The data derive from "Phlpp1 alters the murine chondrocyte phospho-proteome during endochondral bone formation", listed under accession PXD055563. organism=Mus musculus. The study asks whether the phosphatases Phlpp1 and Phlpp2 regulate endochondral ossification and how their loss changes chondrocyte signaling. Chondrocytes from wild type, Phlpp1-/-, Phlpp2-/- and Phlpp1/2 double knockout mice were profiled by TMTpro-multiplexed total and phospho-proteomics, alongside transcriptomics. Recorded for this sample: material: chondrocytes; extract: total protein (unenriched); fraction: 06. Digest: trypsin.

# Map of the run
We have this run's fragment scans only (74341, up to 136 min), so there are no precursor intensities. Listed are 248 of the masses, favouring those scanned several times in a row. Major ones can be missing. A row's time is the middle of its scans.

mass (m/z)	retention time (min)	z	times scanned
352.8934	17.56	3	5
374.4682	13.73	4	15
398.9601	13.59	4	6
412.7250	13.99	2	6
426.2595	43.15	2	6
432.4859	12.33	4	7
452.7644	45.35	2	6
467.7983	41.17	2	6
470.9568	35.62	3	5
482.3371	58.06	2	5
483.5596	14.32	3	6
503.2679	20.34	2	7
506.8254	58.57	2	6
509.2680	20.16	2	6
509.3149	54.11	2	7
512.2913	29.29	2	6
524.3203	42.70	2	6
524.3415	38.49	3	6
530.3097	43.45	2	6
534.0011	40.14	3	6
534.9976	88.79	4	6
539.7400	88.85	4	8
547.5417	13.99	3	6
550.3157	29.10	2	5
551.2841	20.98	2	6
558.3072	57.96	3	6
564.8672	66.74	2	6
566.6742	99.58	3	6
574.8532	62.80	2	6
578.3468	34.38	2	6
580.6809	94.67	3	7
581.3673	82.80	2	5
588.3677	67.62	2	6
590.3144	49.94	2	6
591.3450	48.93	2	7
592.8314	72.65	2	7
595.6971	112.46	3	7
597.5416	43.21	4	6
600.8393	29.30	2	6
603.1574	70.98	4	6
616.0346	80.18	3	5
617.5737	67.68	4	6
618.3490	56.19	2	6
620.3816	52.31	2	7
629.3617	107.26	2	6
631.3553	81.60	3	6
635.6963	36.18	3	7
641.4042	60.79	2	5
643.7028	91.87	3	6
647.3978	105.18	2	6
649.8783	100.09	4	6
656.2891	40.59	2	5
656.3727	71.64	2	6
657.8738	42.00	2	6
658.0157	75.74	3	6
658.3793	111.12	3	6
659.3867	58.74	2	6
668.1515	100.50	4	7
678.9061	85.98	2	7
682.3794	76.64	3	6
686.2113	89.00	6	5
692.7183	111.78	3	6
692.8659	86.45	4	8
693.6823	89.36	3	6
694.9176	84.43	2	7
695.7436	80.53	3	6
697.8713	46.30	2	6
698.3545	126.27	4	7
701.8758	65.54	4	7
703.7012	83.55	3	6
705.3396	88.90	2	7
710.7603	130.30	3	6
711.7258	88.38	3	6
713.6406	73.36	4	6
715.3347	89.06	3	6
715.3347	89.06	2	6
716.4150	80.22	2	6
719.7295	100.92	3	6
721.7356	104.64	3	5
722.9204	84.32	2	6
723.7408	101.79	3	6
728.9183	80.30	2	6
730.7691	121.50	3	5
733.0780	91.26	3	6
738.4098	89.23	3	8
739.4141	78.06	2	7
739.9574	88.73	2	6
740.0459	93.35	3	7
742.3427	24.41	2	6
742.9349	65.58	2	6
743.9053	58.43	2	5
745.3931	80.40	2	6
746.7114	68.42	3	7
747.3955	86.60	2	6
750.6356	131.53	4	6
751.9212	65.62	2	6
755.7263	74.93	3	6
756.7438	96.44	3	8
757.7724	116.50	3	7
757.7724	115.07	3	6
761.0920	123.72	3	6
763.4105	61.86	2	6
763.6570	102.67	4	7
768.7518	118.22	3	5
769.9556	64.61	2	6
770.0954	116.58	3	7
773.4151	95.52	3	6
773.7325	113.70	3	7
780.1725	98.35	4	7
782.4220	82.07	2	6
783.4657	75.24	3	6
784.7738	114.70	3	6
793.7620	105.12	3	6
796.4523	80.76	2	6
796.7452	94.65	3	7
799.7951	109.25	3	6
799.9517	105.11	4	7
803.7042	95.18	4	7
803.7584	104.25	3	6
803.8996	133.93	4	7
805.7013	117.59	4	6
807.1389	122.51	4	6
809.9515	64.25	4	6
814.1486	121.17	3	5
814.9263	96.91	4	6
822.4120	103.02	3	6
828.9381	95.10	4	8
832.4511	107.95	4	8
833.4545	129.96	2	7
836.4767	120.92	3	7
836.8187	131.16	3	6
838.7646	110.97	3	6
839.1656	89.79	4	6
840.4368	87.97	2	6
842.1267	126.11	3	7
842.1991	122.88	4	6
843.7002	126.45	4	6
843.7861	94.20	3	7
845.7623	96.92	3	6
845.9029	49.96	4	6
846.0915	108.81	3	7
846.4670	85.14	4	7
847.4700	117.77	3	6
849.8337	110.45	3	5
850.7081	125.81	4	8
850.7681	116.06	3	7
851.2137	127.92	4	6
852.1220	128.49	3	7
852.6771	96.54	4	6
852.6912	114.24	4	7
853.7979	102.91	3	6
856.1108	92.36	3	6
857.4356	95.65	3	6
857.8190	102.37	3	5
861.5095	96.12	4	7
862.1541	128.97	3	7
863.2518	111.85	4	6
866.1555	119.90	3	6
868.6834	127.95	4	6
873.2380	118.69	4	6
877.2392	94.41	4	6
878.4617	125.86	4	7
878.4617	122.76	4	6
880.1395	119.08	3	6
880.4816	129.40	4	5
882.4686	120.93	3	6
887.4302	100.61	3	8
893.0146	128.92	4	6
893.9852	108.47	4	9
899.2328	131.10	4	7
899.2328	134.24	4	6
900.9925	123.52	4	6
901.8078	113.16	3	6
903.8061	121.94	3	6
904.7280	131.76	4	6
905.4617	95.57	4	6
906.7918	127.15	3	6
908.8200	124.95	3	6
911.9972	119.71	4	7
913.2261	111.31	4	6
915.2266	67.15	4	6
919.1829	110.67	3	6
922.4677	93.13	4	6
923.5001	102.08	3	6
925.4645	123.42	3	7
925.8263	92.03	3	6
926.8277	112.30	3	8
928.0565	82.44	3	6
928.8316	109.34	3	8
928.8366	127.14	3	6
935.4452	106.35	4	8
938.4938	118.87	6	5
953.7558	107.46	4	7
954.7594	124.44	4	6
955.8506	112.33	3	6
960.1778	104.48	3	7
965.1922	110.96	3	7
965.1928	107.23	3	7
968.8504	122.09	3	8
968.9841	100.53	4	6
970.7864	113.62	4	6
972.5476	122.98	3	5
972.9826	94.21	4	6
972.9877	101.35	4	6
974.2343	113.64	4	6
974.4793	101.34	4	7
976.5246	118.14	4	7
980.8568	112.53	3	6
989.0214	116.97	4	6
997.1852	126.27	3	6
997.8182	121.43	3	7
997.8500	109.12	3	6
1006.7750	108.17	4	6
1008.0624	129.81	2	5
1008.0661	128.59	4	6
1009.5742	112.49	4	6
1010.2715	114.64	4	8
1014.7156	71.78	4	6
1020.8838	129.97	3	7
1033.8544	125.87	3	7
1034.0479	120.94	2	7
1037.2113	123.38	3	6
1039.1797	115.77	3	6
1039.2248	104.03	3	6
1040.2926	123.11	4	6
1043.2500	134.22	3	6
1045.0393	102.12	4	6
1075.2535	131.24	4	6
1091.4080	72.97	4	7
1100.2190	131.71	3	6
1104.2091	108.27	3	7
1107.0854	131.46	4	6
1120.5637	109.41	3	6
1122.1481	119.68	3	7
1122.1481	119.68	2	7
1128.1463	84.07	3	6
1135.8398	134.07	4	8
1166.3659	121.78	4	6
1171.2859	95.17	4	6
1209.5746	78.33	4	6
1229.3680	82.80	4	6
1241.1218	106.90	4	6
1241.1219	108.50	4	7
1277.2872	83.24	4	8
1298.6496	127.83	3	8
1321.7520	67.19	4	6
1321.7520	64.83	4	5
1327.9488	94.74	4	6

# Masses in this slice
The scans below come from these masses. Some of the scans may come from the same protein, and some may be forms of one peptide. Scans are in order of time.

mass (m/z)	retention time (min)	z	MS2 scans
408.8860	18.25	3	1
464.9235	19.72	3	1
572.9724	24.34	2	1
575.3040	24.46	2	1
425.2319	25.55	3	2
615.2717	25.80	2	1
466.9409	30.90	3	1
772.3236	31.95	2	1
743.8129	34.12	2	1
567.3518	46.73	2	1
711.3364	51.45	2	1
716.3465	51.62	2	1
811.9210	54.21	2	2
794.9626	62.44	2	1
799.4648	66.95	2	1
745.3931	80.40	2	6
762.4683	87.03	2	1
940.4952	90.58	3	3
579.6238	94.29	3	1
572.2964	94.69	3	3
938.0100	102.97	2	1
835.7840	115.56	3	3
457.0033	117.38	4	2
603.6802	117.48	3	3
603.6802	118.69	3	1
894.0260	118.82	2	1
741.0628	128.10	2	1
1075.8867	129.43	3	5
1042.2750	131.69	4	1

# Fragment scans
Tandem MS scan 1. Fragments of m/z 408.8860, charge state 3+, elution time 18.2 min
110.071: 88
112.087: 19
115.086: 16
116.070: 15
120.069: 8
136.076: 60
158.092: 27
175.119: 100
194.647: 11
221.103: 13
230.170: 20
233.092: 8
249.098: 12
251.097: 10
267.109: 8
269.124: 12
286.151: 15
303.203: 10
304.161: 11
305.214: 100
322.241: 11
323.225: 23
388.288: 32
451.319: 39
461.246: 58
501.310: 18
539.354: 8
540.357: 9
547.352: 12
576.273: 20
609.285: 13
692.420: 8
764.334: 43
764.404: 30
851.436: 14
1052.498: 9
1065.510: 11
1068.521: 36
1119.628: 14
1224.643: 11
Peptide candidates:
1. (+304.21)-RGMDSAQR, 99%
Peak identities: immonium R-NH3 = 112.087; y1-NH3+ = 158.092; y1+ = 175.119; y2-NH3+ = 286.151; tag ion = 305.214; y4+ = 461.246; b2-NH3+ = 501.310; y5+ = 576.273; y7+ = 764.334; b4+ = 764.404; b5+ = 851.436; p+ = 1224.643

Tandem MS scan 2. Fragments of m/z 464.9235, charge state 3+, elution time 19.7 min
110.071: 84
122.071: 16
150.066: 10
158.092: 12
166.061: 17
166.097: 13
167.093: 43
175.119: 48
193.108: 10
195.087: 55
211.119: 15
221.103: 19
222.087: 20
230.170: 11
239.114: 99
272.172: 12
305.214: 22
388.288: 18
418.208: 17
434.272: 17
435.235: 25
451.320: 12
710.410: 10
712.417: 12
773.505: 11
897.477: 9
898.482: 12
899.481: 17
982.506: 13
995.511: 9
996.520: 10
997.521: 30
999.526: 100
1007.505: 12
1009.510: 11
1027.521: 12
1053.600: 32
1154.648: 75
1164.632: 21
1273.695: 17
Peptide candidates:
1. THTGERPYK(+304.21), 98%
Peak identities: immonium H = 110.071; a2+ = 211.119; b2-H2O+ = 221.103; b2+ = 239.114; tag ion = 305.214; y4++ = 434.272; y1+ = 451.320; y6+ = 1053.600; y7+ = 1154.648; y8-H2O+ = 1273.695

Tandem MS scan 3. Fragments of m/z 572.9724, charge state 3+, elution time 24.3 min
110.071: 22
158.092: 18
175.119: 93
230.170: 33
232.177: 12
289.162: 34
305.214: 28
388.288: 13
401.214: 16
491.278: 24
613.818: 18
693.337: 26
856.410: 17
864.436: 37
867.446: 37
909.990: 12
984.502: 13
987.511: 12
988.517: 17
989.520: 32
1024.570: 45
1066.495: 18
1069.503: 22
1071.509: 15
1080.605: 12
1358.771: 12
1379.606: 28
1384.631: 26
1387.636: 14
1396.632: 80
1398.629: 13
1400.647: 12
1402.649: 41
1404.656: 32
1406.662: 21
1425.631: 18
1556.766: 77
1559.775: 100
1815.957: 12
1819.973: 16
Peptide candidates:
1. (+304.21)-ADSDSSQK(+304.21)DR, 90%
Peak identities: y1-NH3+ = 158.092; y1+ = 175.119; tag ion = 305.214; b2+ = 491.278; y8++ = 613.818; b4+ = 693.337; y6+ = 1024.570

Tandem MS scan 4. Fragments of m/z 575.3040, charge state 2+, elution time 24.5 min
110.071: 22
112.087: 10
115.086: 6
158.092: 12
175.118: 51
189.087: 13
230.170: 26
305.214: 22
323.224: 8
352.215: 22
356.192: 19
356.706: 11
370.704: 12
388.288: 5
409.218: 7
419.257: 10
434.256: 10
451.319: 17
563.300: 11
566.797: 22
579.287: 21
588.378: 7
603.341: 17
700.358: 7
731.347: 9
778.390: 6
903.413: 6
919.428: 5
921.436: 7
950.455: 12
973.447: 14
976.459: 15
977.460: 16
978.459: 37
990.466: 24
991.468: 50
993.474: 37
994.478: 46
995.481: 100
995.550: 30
Peptide candidates:
1. (+304.21)-NC(+57.02)PTPTR, 85%
Peak identities: immonium R-NH3 = 112.087; y1-NH3+ = 158.092; y1+ = 175.118; tag ion = 305.214; y3-NH3+ = 356.192; b1+ = 419.257; p-NH3++ = 566.797; b2+ = 579.287; y6+ = 731.347

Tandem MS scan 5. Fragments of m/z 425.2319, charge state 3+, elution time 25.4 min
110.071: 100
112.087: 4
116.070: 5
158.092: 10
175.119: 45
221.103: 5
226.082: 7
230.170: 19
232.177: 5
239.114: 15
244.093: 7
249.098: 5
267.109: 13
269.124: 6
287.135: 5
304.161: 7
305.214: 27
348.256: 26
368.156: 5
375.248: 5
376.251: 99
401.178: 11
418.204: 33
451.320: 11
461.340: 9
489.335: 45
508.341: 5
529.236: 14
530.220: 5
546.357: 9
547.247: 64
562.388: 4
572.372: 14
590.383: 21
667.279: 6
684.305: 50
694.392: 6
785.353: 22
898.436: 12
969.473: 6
Peptide candidates:
1. (+304.21)-ALTHENER, 99%
Peak identities: immonium H = 110.071; immonium R-NH3 = 112.087; y1-NH3+ = 158.092; y1+ = 175.119; int TH-H2O = 221.103; int EN-H2O = 226.082; int TH = 239.114; int EN = 244.093; int HE-H2O = 249.098; int HE = 267.109; y2-NH3+ = 287.135; y2+ = 304.161; tag ion = 305.214; a1+ = 348.256; int THE = 368.156; b1+ = 376.251; y3-NH3+ = 401.178; y3+ = 418.204; a2+ = 461.340; b2+ = 489.335; y4-H2O+ = 529.236; y4-NH3+ = 530.220; y4+ = 547.247; a3+ = 562.388; b3-H2O+ = 572.372; b3+ = 590.383; y5-NH3+ = 667.279; y5+ = 684.305; y6+ = 785.353; y7+ = 898.436

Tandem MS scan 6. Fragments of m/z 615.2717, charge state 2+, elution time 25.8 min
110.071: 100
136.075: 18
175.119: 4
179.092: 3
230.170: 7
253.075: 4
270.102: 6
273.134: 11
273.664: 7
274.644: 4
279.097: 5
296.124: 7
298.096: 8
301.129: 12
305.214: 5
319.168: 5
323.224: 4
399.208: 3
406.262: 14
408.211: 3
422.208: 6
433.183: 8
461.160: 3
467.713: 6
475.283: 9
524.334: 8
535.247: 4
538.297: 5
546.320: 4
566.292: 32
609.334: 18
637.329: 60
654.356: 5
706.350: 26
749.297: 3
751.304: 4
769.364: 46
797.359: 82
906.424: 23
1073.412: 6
Peptide candidates:
1. (+304.21)-TC(+57.02)AC(+57.02)HYN, 90%
Peak identities: immonium H = 110.071; immonium Y = 136.075; int C(+57.02)H-CO = 270.102; int HY-CO = 273.134; y2-NH3+ = 279.097; y2+ = 296.124; int C(+57.02)H = 298.096; int HY = 301.129; tag ion = 305.214; b1+ = 406.262; y3+ = 433.183; int C(+57.02)HY = 461.160; b5++ = 467.713; a2+ = 538.297; b2+ = 566.292; a3+ = 609.334; b3+ = 637.329; a4+ = 769.364; b4+ = 797.359

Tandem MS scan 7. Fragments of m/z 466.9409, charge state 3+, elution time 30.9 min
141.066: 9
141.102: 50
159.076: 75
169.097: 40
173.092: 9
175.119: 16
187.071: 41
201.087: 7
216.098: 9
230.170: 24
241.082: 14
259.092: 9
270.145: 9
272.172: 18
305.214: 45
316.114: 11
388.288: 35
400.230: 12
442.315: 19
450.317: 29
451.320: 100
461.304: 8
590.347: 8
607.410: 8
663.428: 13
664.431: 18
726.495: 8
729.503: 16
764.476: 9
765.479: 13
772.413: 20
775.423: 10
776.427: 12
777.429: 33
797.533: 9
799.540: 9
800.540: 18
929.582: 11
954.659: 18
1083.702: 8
Peptide candidates:
1. DAEEAK(+304.21)K(+304.21), 98%
Peak identities: a2+ = 159.076; b2+ = 187.071; tag ion = 305.214; b3+ = 316.114; y2++ = 442.315; y1+ = 451.320; y3+ = 954.659; y4+ = 1083.702

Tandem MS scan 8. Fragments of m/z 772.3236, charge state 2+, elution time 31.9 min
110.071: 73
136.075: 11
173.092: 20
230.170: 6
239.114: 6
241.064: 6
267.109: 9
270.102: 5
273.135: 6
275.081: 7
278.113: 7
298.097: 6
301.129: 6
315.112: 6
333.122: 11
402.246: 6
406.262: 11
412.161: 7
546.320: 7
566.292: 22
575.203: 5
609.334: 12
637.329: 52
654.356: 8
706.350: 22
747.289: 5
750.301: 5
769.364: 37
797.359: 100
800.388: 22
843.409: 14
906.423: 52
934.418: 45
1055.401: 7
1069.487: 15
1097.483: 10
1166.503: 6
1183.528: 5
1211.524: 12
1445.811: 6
Compared with scan 6, the neutral mass is about 314.10 Da heavier. The peaks in common include scan 6's b1+, b2+, b3+ and b4+. Moved by the same mass: that scan's y3+ to 747.289 (y6+ here).
Peptide candidates:
1. (+304.21)-TC(+57.02)AC(+57.02)HYNC(+57.02)PG, 99%
Peak identities: immonium H = 110.071; immonium Y = 136.075; y2+ = 173.092; int C(+57.02)H-CO = 270.102; int HY-CO = 273.135; int NC(+57.02) = 275.081; int YN = 278.113; int C(+57.02)H = 298.097; int HY = 301.129; y3-H2O+ = 315.112; y3+ = 333.122; b1+ = 406.262; b2+ = 566.292; int C(+57.02)HYN = 575.203; a3+ = 609.334; b3+ = 637.329; y6+ = 747.289; a4+ = 769.364; b4+ = 797.359; a5+ = 906.423; b5+ = 934.418; a6+ = 1069.487; b6+ = 1097.483; a7+ = 1183.528; b7+ = 1211.524

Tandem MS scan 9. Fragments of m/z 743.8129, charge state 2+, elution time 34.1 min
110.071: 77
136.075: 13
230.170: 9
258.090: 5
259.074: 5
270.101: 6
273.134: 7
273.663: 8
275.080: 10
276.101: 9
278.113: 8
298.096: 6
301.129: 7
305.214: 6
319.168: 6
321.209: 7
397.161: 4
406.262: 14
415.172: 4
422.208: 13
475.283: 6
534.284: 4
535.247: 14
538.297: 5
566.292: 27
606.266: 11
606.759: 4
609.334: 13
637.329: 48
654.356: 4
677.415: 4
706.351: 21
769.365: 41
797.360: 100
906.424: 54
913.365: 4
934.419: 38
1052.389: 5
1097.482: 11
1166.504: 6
Compared with scan 8, this peptide measures about 57.02 Da lighter. The peaks in common include scan 8's b1+, b2+, b3+, b4+, b5+ and b6+. Shifted by that mass: that scan's y3+ to 276.101 (y2+ here).
Peptide candidates:
1. (+304.21)-TC(+57.02)AC(+57.02)HYNC(+57.02)P, 99%
Peak identities: immonium H = 110.071; immonium Y = 136.075; y2-H2O+ = 258.090; int C(+57.02)H-CO = 270.101; int HY-CO = 273.134; int NC(+57.02) = 275.080; y2+ = 276.101; int YN = 278.113; int C(+57.02)H = 298.096; int HY = 301.129; tag ion = 305.214; b1+ = 406.262; int HYN = 415.172; a2+ = 538.297; b2+ = 566.292; b7++ = 606.266; a3+ = 609.334; b3+ = 637.329; a4+ = 769.365; b4+ = 797.360; a5+ = 906.424; b5+ = 934.419; b6+ = 1097.482

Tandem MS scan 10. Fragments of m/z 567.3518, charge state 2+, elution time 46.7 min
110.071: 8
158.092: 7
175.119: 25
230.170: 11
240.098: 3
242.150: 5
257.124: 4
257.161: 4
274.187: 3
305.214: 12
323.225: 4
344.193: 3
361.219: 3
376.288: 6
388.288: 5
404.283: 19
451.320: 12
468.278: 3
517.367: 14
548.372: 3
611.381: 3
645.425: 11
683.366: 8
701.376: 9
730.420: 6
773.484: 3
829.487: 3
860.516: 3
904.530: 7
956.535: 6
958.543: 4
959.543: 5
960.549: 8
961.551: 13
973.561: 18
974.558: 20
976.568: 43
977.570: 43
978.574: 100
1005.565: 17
Peptide candidates:
1. (+304.21)-VIQQSVR, 99%
Peak identities: y1-NH3+ = 158.092; y1+ = 175.119; y2-NH3+ = 257.161; y2+ = 274.187; tag ion = 305.214; y3-NH3+ = 344.193; y3+ = 361.219; a1+ = 376.288; b1+ = 404.283; b2+ = 517.367; b3+ = 645.425; y6+ = 730.420; b4+ = 773.484; b5+ = 860.516

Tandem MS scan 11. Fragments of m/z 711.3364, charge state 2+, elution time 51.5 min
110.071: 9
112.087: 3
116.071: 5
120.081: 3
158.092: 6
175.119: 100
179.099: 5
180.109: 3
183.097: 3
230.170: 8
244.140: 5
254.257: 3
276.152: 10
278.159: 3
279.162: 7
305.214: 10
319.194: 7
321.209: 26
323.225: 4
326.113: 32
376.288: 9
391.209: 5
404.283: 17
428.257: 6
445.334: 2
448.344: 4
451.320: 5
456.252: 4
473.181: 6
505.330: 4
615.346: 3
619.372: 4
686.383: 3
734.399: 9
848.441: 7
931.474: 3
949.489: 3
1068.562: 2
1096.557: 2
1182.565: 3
Peptide candidates:
1. (+304.21)-VTNDNTFC(+47.98)R, 90%
Peak identities: immonium R-NH3 = 112.087; immonium F = 120.081; y1-NH3+ = 158.092; y1+ = 175.119; tag ion = 305.214; y2+ = 326.113; a1+ = 376.288; b1+ = 404.283; y3+ = 473.181; b2+ = 505.330; b3+ = 619.372; b4+ = 734.399; b5+ = 848.441; b6-H2O+ = 931.474; b6+ = 949.489; a7+ = 1068.562; b7+ = 1096.557

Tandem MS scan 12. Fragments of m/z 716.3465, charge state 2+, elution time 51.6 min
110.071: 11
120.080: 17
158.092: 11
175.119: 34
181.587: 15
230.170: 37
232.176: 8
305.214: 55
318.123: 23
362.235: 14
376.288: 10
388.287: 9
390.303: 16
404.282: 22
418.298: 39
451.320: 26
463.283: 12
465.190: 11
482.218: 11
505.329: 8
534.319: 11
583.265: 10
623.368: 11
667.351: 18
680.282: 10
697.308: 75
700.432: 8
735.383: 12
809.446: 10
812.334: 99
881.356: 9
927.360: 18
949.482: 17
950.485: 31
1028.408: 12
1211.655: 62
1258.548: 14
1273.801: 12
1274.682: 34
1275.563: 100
Compared with scan 11, the neutral mass is about 10.02 Da heavier. The peaks in common include scan 11's b1+, b2+ and y1+.
Peptide candidates:
1. (+304.21)-VTN(+0.98)DNTFC(+57.02)R, 99%
Peak identities: immonium F = 120.080; y1-NH3+ = 158.092; y1+ = 175.119; tag ion = 305.214; y2-NH3+ = 318.123; a1+ = 376.288; b1+ = 404.282; y3-NH3+ = 465.190; y3+ = 482.218; b2+ = 505.329; y4+ = 583.265; y5-NH3+ = 680.282; y5+ = 697.308; b4+ = 735.383; y6+ = 812.334; y7+ = 927.360; y8+ = 1028.408

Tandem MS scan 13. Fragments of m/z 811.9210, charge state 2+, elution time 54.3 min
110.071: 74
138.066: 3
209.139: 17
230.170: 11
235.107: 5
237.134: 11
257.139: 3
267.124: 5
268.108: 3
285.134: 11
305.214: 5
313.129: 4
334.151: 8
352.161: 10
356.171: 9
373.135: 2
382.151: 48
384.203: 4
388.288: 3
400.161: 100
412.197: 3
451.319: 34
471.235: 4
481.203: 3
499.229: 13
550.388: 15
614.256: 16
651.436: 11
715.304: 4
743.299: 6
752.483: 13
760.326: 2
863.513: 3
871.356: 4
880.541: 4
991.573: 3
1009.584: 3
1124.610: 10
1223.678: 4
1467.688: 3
Peptide candidates:
1. DFHVDEQTTVK(+304.21), 99%
Peak identities: immonium H = 110.071; int HV-CO = 209.139; a2+ = 235.107; int HV = 237.134; int FH-CO = 257.139; int FH = 285.134; tag ion = 305.214; int HVD = 352.161; int DEQ = 373.135; b3-H2O+ = 382.151; int FHV = 384.203; b3+ = 400.161; y1+ = 451.319; a4+ = 471.235; int HVDE = 481.203; b4+ = 499.229; y2+ = 550.388; b5+ = 614.256; y3+ = 651.436; a6+ = 715.304; b6+ = 743.299; y4+ = 752.483; y5-NH3+ = 863.513; b7+ = 871.356; y5+ = 880.541; y6-H2O+ = 991.573; y6+ = 1009.584; y7+ = 1124.610; y8+ = 1223.678

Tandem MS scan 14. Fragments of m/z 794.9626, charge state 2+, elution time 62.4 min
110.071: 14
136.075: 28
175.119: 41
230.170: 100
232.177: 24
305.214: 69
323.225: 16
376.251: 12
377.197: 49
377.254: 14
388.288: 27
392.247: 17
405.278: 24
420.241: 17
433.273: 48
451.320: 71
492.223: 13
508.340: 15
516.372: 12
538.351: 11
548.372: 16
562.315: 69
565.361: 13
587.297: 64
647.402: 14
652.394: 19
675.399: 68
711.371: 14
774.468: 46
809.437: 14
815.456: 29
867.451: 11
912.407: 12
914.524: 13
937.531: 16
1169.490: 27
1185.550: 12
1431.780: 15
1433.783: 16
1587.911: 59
Peptide candidates:
1. (+304.21)-QELVYSNK(+304.21), 99%
Peak identities: immonium Y = 136.075; tag ion = 305.214; a1+ = 405.278; b1+ = 433.273; y1+ = 451.320; b2+ = 562.315; y2+ = 565.361; a3+ = 647.402; y3+ = 652.394; b3+ = 675.399; b4+ = 774.468; y4+ = 815.456; y5+ = 914.524; b5+ = 937.531

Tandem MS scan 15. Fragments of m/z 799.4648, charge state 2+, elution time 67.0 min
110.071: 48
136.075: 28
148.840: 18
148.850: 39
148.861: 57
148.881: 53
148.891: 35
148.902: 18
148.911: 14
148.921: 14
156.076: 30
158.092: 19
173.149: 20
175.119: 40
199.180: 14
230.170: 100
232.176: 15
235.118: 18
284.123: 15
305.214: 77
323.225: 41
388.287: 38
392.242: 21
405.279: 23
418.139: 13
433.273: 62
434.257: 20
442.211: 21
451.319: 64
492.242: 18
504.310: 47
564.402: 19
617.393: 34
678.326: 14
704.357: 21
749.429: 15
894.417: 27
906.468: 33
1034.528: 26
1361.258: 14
Peptide candidates:
1. (+304.21)-QALC(+57.02)EQLK(+304.21), 99%
Peak identities: tag ion = 305.214; a1+ = 405.279; int C(+57.02)EQ = 418.139; b1+ = 433.273; y1+ = 451.319; b2+ = 504.310; y2+ = 564.402; b3+ = 617.393; b5+ = 906.468; b6+ = 1034.528

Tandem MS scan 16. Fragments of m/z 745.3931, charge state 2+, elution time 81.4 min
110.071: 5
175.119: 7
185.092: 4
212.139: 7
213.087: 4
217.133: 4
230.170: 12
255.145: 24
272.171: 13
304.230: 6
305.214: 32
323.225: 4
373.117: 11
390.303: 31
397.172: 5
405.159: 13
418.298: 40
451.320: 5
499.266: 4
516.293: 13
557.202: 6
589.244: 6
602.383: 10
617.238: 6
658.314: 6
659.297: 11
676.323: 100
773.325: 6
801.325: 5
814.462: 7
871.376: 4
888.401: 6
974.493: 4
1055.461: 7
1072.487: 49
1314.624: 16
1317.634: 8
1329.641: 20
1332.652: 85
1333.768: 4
Peptide candidates:
1. (+304.21)-LPSPDC(+57.02)PFPR, 99%
Peak identities: y1+ = 175.119; int PS = 185.092; int PD = 213.087; y2-NH3+ = 255.145; y2+ = 272.171; tag ion = 305.214; int PDC(+57.02) = 373.117; a1+ = 390.303; int PSPD = 397.172; int C(+57.02)PF = 405.159; b1+ = 418.298; y4-NH3+ = 499.266; y4+ = 516.293; int PSPDC(+57.02) = 557.202; b3+ = 602.383; int PDC(+57.02)PF = 617.238; y5-NH3+ = 659.297; y5+ = 676.323; b5+ = 814.462; y7-NH3+ = 871.376; y7+ = 888.401; b6+ = 974.493; y9-NH3+ = 1055.461; y9+ = 1072.487

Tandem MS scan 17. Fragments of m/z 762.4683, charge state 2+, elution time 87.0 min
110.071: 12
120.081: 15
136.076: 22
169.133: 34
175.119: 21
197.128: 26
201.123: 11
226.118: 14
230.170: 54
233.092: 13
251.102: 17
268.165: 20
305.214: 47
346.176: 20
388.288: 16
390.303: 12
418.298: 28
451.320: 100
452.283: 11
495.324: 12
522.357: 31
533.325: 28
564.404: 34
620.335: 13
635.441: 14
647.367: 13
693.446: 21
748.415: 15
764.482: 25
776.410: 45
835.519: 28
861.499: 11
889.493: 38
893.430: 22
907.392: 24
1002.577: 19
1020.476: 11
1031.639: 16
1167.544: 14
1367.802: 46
Peptide candidates:
1. (+304.21)-LN(+0.98)NELLAK(+304.21), 98%
Peak identities: tag ion = 305.214; a1+ = 390.303; b1+ = 418.298; y1+ = 451.320; y2+ = 522.357; b2+ = 533.325; y3+ = 635.441; b3+ = 647.367; a4+ = 748.415; b4+ = 776.410; a5+ = 861.499; b5+ = 889.493; b6+ = 1002.577

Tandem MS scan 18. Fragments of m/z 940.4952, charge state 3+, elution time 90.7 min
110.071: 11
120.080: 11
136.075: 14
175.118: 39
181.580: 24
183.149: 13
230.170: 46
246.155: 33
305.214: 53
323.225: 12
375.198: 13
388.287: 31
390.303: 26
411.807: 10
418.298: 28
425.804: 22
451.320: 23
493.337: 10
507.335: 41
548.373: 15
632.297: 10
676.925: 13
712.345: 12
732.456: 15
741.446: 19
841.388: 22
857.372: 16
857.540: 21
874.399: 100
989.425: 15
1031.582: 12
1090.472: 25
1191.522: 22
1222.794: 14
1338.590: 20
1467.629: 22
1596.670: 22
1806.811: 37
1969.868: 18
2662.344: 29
Peptide candidates:
1. (+304.21)-LK(+304.21)YPLEEFTTDNQQEEAR, 99%
Peak identities: immonium F = 120.080; immonium Y = 136.075; y1+ = 175.118; y2+ = 246.155; tag ion = 305.214; y3+ = 375.198; a1+ = 390.303; b1+ = 418.298; b2++ = 425.804; b3++ = 507.335; y5+ = 632.297; b6++ = 676.925; b7++ = 741.446; y7-NH3+ = 857.372; y7+ = 874.399; y8+ = 989.425; y9+ = 1090.472; y10+ = 1191.522; y11+ = 1338.590; y12+ = 1467.629; y13+ = 1596.670; y15+ = 1806.811; y16+ = 1969.868

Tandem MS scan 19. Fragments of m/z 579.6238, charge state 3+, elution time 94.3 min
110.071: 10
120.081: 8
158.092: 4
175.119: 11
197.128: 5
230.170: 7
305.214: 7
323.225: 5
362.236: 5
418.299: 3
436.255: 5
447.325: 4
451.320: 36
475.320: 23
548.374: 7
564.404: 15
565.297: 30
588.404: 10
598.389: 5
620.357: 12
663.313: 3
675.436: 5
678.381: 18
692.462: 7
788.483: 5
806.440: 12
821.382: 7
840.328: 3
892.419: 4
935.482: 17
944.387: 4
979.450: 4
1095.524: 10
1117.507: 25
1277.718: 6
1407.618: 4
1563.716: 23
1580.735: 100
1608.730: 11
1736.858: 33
Peptide candidates:
1. (+304.21)-SLDLFGC(+57.02)EVTNR + a sodium ion in place of a proton (+21.982 Da) (site open), 35%
Peak identities: immonium F = 120.081; y1-NH3+ = 158.092; y1+ = 175.119; tag ion = 305.214; b3+ = 620.357; y7-NH3+ = 840.328; y9+ = 1117.507; p+ = 1736.858

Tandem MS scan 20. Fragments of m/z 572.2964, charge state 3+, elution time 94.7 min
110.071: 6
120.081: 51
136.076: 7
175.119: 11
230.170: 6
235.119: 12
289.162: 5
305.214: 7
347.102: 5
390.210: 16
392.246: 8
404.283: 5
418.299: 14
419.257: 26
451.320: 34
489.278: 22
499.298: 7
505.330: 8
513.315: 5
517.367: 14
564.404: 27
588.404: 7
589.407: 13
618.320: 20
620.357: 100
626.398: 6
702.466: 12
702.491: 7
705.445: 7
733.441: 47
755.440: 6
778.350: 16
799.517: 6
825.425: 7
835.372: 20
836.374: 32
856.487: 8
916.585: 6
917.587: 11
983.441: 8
Peptide candidates:
1. (+304.21)-SLDLFGC(+57.02)EVTNR, 99%
Peak identities: immonium F = 120.081; y1+ = 175.119; y2+ = 289.162; tag ion = 305.214; int GC(+57.02)E = 347.102; y3+ = 390.210; b1+ = 392.246; y4+ = 489.278; b2+ = 505.330; y5+ = 618.320; b3+ = 620.357; a4+ = 705.445; b4+ = 733.441; y6+ = 778.350; y7+ = 835.372
Probable second peptide in the scan: (+304.21)-NPPTFTELQLPR/3 at m/z 572.99, with y4+ = 513.315; y5+ = 626.398; y6+ = 755.440; y7+ = 856.487

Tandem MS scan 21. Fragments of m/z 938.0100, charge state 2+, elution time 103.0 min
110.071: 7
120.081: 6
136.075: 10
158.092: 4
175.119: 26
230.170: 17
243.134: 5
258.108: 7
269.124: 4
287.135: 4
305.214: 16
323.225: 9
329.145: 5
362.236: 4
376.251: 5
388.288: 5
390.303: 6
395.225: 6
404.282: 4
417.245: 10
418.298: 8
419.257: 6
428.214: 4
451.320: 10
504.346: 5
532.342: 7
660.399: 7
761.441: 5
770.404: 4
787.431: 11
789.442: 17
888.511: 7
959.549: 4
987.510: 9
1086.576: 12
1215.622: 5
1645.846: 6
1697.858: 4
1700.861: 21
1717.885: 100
Peptide candidates:
1. (+304.21)-GGLQEVAEQLELER, 99%
Peak identities: y1-NH3+ = 158.092; y1+ = 175.119; y2-NH3+ = 287.135; tag ion = 305.214; int AEQ = 329.145; b1+ = 362.236; y3+ = 417.245; b2+ = 419.257; int GLQE = 428.214; a3+ = 504.346; b3+ = 532.342; b4+ = 660.399; y6-NH3+ = 770.404; y6+ = 787.431; b5+ = 789.442; b6+ = 888.511; b7+ = 959.549; y8+ = 987.510; y9+ = 1086.576; y10+ = 1215.622

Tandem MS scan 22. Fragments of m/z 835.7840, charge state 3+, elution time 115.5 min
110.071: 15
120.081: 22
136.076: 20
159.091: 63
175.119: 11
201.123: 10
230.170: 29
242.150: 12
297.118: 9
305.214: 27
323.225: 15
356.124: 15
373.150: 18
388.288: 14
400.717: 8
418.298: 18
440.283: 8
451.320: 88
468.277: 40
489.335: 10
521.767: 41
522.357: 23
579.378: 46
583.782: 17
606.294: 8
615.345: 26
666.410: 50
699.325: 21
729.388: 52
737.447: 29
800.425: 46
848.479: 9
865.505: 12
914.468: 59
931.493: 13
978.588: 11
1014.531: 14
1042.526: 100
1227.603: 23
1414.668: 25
Peptide candidates:
1. (+304.21)-YFNANQWADILQASGAK(+304.21), 99%
Peak identities: immonium F = 120.081; immonium Y = 136.076; immonium W = 159.091; int LQ = 242.150; tag ion = 305.214; int WAD = 373.150; a1+ = 440.283; y1+ = 451.320; b1+ = 468.277; y2+ = 522.357; y3+ = 579.378; b2+ = 615.345; y4+ = 666.410; b3+ = 729.388; y5+ = 737.447; b4+ = 800.425; y6-NH3+ = 848.479; y6+ = 865.505; b5+ = 914.468; y7+ = 978.588; a6+ = 1014.531; b6+ = 1042.526; b9+ = 1414.668

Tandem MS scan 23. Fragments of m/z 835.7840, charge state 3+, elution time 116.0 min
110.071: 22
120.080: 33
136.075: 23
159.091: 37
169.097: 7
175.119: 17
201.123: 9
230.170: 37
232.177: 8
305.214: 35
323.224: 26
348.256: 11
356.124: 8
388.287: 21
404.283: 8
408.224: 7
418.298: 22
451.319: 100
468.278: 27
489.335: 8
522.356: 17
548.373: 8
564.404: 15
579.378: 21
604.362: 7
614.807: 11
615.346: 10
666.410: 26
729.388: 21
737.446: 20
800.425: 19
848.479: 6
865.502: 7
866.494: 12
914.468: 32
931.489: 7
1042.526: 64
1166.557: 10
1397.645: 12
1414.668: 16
Same precursor as scan 22 and at about the same time. Recurring here: scan 22's b6+, b9+, y1+, y2+, y3+, y4+, y5+ and y6+.
Peptide candidates:
1. (+304.21)-YFNANQWADILQASGAK(+304.21), 99%
Peak identities: immonium F = 120.080; immonium Y = 136.075; immonium W = 159.091; tag ion = 305.214; y1+ = 451.319; b1+ = 468.278; y2+ = 522.356; y3+ = 579.378; b2+ = 615.346; y4+ = 666.410; b3+ = 729.388; y5+ = 737.446; b4+ = 800.425; y6-NH3+ = 848.479; y6+ = 865.502; b5+ = 914.468; b6+ = 1042.526; b9-NH3+ = 1397.645; b9+ = 1414.668

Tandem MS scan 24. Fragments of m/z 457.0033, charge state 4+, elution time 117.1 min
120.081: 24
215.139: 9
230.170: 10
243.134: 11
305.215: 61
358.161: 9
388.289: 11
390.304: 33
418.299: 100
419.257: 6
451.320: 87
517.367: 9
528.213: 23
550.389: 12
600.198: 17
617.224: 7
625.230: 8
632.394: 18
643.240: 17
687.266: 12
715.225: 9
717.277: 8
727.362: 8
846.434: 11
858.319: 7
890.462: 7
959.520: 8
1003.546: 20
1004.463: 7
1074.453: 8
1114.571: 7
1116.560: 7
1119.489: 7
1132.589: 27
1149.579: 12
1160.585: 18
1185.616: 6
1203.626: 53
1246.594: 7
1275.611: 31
Peptide candidates:
1. (+304.21)-LVDTFLEDVK(+304.21) with a calcium ion in place of two protons (+37.947 Da) (unlocalised), 90%
Peak identities: immonium F = 120.081; tag ion = 305.215; a1+ = 390.304; b1+ = 418.299; y1+ = 451.320; b2+ = 517.367; y2+ = 550.389; b3+ = 632.394; a7+ = 1132.589; b7+ = 1160.585; b8+ = 1275.611

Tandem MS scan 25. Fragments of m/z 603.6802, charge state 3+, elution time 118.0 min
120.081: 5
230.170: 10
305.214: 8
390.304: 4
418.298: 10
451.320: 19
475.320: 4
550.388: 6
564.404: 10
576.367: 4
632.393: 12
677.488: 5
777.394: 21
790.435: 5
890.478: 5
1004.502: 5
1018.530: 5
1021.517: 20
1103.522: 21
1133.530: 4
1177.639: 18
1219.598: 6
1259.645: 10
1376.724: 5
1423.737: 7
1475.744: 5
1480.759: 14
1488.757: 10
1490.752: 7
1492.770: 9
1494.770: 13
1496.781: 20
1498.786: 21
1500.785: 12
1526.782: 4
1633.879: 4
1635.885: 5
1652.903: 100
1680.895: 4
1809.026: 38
Peptide candidates:
1. (+304.21)-LVDTFLEDVK(+304.21) with a sodium ion in place of a proton (+21.982 Da) (unlocalised), 40%
Peak identities: immonium F = 120.081; tag ion = 305.214; a1+ = 390.304; b1+ = 418.298; y1+ = 451.320; y2+ = 550.388; b3+ = 632.393; y7+ = 1177.639; b8+ = 1259.645; p+ = 1809.026

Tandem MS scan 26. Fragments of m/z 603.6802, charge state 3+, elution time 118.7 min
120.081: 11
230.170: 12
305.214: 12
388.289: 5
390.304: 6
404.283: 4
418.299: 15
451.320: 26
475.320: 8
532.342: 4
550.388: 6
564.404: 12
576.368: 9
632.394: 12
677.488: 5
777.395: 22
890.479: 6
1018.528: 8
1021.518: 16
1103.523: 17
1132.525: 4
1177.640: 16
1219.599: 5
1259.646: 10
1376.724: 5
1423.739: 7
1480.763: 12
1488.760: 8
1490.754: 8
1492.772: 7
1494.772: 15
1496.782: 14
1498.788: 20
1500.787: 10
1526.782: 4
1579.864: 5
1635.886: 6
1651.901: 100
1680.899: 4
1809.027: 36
Peptide candidates:
1. (+304.21)-LVDTFLEDVK(+304.21), carrying a sodium ion in place of a proton (+21.982 Da) at an undetermined site, 40%
Peak identities: immonium F = 120.081; tag ion = 305.214; a1+ = 390.304; b1+ = 418.299; y1+ = 451.320; y2+ = 550.388; b3+ = 632.394; y7+ = 1177.640; b8+ = 1259.646; p+ = 1809.027

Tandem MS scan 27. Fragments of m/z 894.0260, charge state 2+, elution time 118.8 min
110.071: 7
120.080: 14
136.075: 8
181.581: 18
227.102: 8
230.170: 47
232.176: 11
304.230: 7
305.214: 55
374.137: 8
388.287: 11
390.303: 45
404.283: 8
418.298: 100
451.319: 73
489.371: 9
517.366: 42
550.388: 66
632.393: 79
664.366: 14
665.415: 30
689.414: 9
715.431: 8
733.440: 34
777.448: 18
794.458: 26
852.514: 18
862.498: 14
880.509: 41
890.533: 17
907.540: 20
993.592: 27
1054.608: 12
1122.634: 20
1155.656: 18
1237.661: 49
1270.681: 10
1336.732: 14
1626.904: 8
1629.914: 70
Compared with scan 24, the neutral mass is about 37.95 Da lighter. Recurring here: that scan's b1+, b2+, b3+, y1+ and y2+. Shifted by that mass: scan 24's b7+ to 1122.634, b8+ to 1237.661.
Peptide candidates:
1. (+304.21)-LVDTFLEDVK(+304.21), 99%
Peak identities: immonium F = 120.080; tag ion = 305.214; a1+ = 390.303; b1+ = 418.298; y1+ = 451.319; a2+ = 489.371; b2+ = 517.366; y2+ = 550.388; b3+ = 632.393; y3+ = 665.415; b4-H2O+ = 715.431; b4+ = 733.440; y4+ = 794.458; a5+ = 852.514; b5-H2O+ = 862.498; b5+ = 880.509; y5+ = 907.540; b6+ = 993.592; y6+ = 1054.608; b7+ = 1122.634; y7+ = 1155.656; b8+ = 1237.661; y8+ = 1270.681; b9+ = 1336.732

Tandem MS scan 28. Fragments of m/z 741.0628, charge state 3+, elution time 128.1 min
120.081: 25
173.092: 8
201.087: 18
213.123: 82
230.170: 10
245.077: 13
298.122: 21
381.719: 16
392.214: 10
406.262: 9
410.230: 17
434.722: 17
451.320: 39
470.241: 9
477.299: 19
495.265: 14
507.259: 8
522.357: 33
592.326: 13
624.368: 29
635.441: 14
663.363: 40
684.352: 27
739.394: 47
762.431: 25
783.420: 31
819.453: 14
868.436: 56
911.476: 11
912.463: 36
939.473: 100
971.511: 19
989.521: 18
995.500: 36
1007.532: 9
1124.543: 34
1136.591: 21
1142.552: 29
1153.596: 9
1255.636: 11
Peptide candidates:
1. (+304.21)-GTEAVGSTFLEAIPMSLPP, 90%
Peak identities: immonium F = 120.081; y2+ = 213.123; b3+ = 592.326; b4+ = 663.363; b5+ = 762.431; b6+ = 819.453; b8-H2O+ = 989.521; b8+ = 1007.532; b9-H2O+ = 1136.591

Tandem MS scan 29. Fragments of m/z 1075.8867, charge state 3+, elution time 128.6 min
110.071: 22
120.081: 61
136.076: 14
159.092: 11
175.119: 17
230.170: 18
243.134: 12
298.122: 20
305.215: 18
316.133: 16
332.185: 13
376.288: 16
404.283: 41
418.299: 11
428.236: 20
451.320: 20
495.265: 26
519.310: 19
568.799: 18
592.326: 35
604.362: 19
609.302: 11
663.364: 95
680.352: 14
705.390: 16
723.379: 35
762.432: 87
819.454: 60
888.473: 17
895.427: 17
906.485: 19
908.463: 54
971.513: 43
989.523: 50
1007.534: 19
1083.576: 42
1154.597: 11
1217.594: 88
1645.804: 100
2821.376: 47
Relative to scan 28, this peptide measures about 1004.47 Da heavier. The peaks in common include scan 28's b3+, b4+, b5+, b6+ and b8+. Moved by the same mass: that scan's y2+ to 1217.594 (y10+ here).
Peptide candidates:
1. (+304.21)-GTEAVGSTFLEAIPMSLPPDVEFNRPF, 90%
Peak identities: immonium F = 120.081; int LE = 243.134; int PMS-H2O = 298.122; tag ion = 305.215; int PMS = 316.133; b3+ = 592.326; y10++ = 609.302; b4+ = 663.364; y5+ = 680.352; b5+ = 762.432; b6+ = 819.454; b7-H2O+ = 888.473; b7+ = 906.485; y7+ = 908.463; b8-H2O+ = 989.523; b8+ = 1007.534; b9+ = 1154.597; y10+ = 1217.594; y14+ = 1645.804

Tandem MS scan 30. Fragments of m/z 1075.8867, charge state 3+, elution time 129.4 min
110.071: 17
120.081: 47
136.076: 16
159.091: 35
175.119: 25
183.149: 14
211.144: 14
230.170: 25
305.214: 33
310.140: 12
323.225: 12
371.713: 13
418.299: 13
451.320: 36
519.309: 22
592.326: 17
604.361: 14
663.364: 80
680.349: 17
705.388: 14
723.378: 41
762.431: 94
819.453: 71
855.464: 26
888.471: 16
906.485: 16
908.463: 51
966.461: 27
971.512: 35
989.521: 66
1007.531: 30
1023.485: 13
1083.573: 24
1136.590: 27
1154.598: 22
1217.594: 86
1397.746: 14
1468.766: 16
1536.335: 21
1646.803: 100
Same precursor as scan 29. Recurring here: that scan's b5+, b6+, b7+, b8+, b9+, y5+, y7+ and y10+.
Peptide candidates:
1. (+304.21)-GTEAVGSTFLEAIPMSLPPDVEFNRPF, 90%
Peak identities: immonium F = 120.081; int IP-CO = 183.149; int IP = 211.144; tag ion = 305.214; int PPD = 310.140; b3+ = 592.326; b4+ = 663.364; y5+ = 680.349; b5+ = 762.431; b6+ = 819.453; b7-H2O+ = 888.471; b7+ = 906.485; y7+ = 908.463; b8-H2O+ = 989.521; b8+ = 1007.531; y8+ = 1023.485; b9-H2O+ = 1136.590; b9+ = 1154.598; y10+ = 1217.594

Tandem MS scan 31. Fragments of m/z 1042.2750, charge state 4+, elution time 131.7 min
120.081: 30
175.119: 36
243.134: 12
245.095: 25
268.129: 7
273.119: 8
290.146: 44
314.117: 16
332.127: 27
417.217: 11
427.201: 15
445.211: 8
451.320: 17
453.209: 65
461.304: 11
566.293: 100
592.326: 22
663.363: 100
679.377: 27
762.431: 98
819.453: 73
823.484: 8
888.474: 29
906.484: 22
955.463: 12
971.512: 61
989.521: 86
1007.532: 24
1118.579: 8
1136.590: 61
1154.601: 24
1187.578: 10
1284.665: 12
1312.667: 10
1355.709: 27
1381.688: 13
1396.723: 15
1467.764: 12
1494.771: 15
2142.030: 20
Peptide candidates:
1. (+304.21)-GTEAVGSTFLEAIPM(+15.99)SLPPDVEFNRPFLC(+47.98)ILYDR, 25%
2. (+304.21)-GTEAVGSTFLEAIP(+15.99)MSLPPDVEFNRPFLC(+47.98)ILYDR, 10%
Too few site-determining ions to place the modification firmly.
Peak identities (top candidate): immonium F = 120.081; y1+ = 175.119; int LE = 243.134; int PM(+15.99) = 245.095; y2-NH3+ = 273.119; y2+ = 290.146; int PM(+15.99)S-H2O = 314.117; int PM(+15.99)S = 332.127; int IPM(+15.99)S = 445.211; y3+ = 453.209; y4+ = 566.293; b3+ = 592.326; b4+ = 663.363; y5+ = 679.377; b5+ = 762.431; b6+ = 819.453; b7-H2O+ = 888.474; b7+ = 906.484; b8-H2O+ = 989.521; b8+ = 1007.532; b9-H2O+ = 1136.590; b9+ = 1154.601; y9+ = 1187.578; b11+ = 1396.723; b12+ = 1467.764; y17+ = 2142.030

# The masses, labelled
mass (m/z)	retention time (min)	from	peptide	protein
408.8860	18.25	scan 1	(+304.21)-RGMDSAQR	Chsy1
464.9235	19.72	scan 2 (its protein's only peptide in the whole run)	THTGERPYK(+304.21)	Znf768 (or a close relative) (rests on one peptide)
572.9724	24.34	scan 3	(+304.21)-ADSDSSQK(+304.21)DR	Arhgef2
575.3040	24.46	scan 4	(+304.21)-NC(+57.02)PTPTR	Optn
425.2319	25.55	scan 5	(+304.21)-ALTHENER	Optn
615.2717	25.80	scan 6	(+304.21)-TC(+57.02)AC(+57.02)HYN	Ccn2
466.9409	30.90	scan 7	DAEEAK(+304.21)K(+304.21)	SERPINA1 of Bos taurus, a contaminant
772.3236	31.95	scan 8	(+304.21)-TC(+57.02)AC(+57.02)HYNC(+57.02)PG	Ccn2
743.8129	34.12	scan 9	(+304.21)-TC(+57.02)AC(+57.02)HYNC(+57.02)P	Ccn2
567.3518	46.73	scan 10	(+304.21)-VIQQSVR	Arhgef2
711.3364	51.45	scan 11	(+304.21)-VTNDNTFC(+47.98)R	Ccn2
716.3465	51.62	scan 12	(+304.21)-VTN(+0.98)DNTFC(+57.02)R	Ccn2
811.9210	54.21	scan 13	DFHVDEQTTVK(+304.21)	SERPINA1 of Bos taurus, a contaminant
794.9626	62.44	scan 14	(+304.21)-QELVYSNK(+304.21)	Optn
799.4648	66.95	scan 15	(+304.21)-QALC(+57.02)EQLK(+304.21)	Ufl1
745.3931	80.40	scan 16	(+304.21)-LPSPDC(+57.02)PFPR	Ccn2
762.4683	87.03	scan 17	(+304.21)-LN(+0.98)NELLAK(+304.21)	SERPINA1 of Bos taurus, a contaminant
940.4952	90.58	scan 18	(+304.21)-LK(+304.21)YPLEEFTTDNQQEEAR	Abat
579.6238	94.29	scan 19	(+304.21)-SLDLFGC(+57.02)EVTNR and a sodium ion in place of a proton (+21.982 Da), position not fixed by the fragments (only a guess)	Anp32b, if the peptide is right
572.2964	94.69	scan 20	(+304.21)-SLDLFGC(+57.02)EVTNR	Anp32b
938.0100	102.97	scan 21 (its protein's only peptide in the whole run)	(+304.21)-GGLQEVAEQLELER	Cnot7 (rests on one peptide)
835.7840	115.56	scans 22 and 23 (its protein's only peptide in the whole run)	(+304.21)-YFNANQWADILQASGAK(+304.21)	Fuca2 (rests on one peptide)
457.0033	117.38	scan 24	(+304.21)-LVDTFLEDVK(+304.21) with a calcium ion in place of two protons (+37.947 Da) (unlocalised)	SERPINA1 of Bos taurus, a contaminant
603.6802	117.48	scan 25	(+304.21)-LVDTFLEDVK(+304.21) plus a sodium ion in place of a proton (+21.982 Da), site not determined (only a guess)	SERPINA1 of Bos taurus, a contaminant, if the peptide is right
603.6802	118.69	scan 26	(+304.21)-LVDTFLEDVK(+304.21) plus a sodium ion in place of a proton (+21.982 Da), site not determined (only a guess)	SERPINA1 of Bos taurus, a contaminant, if the peptide is right
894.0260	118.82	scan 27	(+304.21)-LVDTFLEDVK(+304.21)	SERPINA1 of Bos taurus, a contaminant
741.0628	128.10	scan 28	(+304.21)-GTEAVGSTFLEAIPMSLPP	SERPINA1 of Bos taurus, a contaminant
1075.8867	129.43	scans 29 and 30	(+304.21)-GTEAVGSTFLEAIPMSLPPDVEFNRPF	SERPINA1 of Bos taurus, a contaminant
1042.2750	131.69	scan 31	(+304.21)-GTEAVGSTFLEAIPM(+15.99)SLPPDVEFNRPFLC(+47.98)ILYDR (only a guess)	SERPINA1 of Bos taurus, a contaminant, if the peptide is right

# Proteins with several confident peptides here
- Scans 3 and 10: 2 peptides of Rho guanine nucleotide exchange factor 2 (Arhgef2, Q60875). These scans cover residues 566-572 and 716-725 of its 985 residues.
- Scans 4, 5 and 14: 3 peptides of Optineurin (Optn, Q8K3K8). These scans cover residues 99-106, 207-213 and 355-362 of its 584 residues.
- Scans 6, 8, 9, 11, 12 and 16: 5 peptides of CCN family member 2 (Ccn2, P29268). These scans cover residues 142-151, 220-228 and 321-330 of its 348 residues.
- Scans 7, 13, 17, 24, 27, 28, 29 and 30: 6 peptides of Alpha-1-antiproteinase (SERPINA1, P34955, Bos taurus), a common contaminant. These scans cover residues 148-157, 171-177, 229-239, 289-296 and 366-392 of its 416 residues. Scans 25, 26 and 31 may belong here too.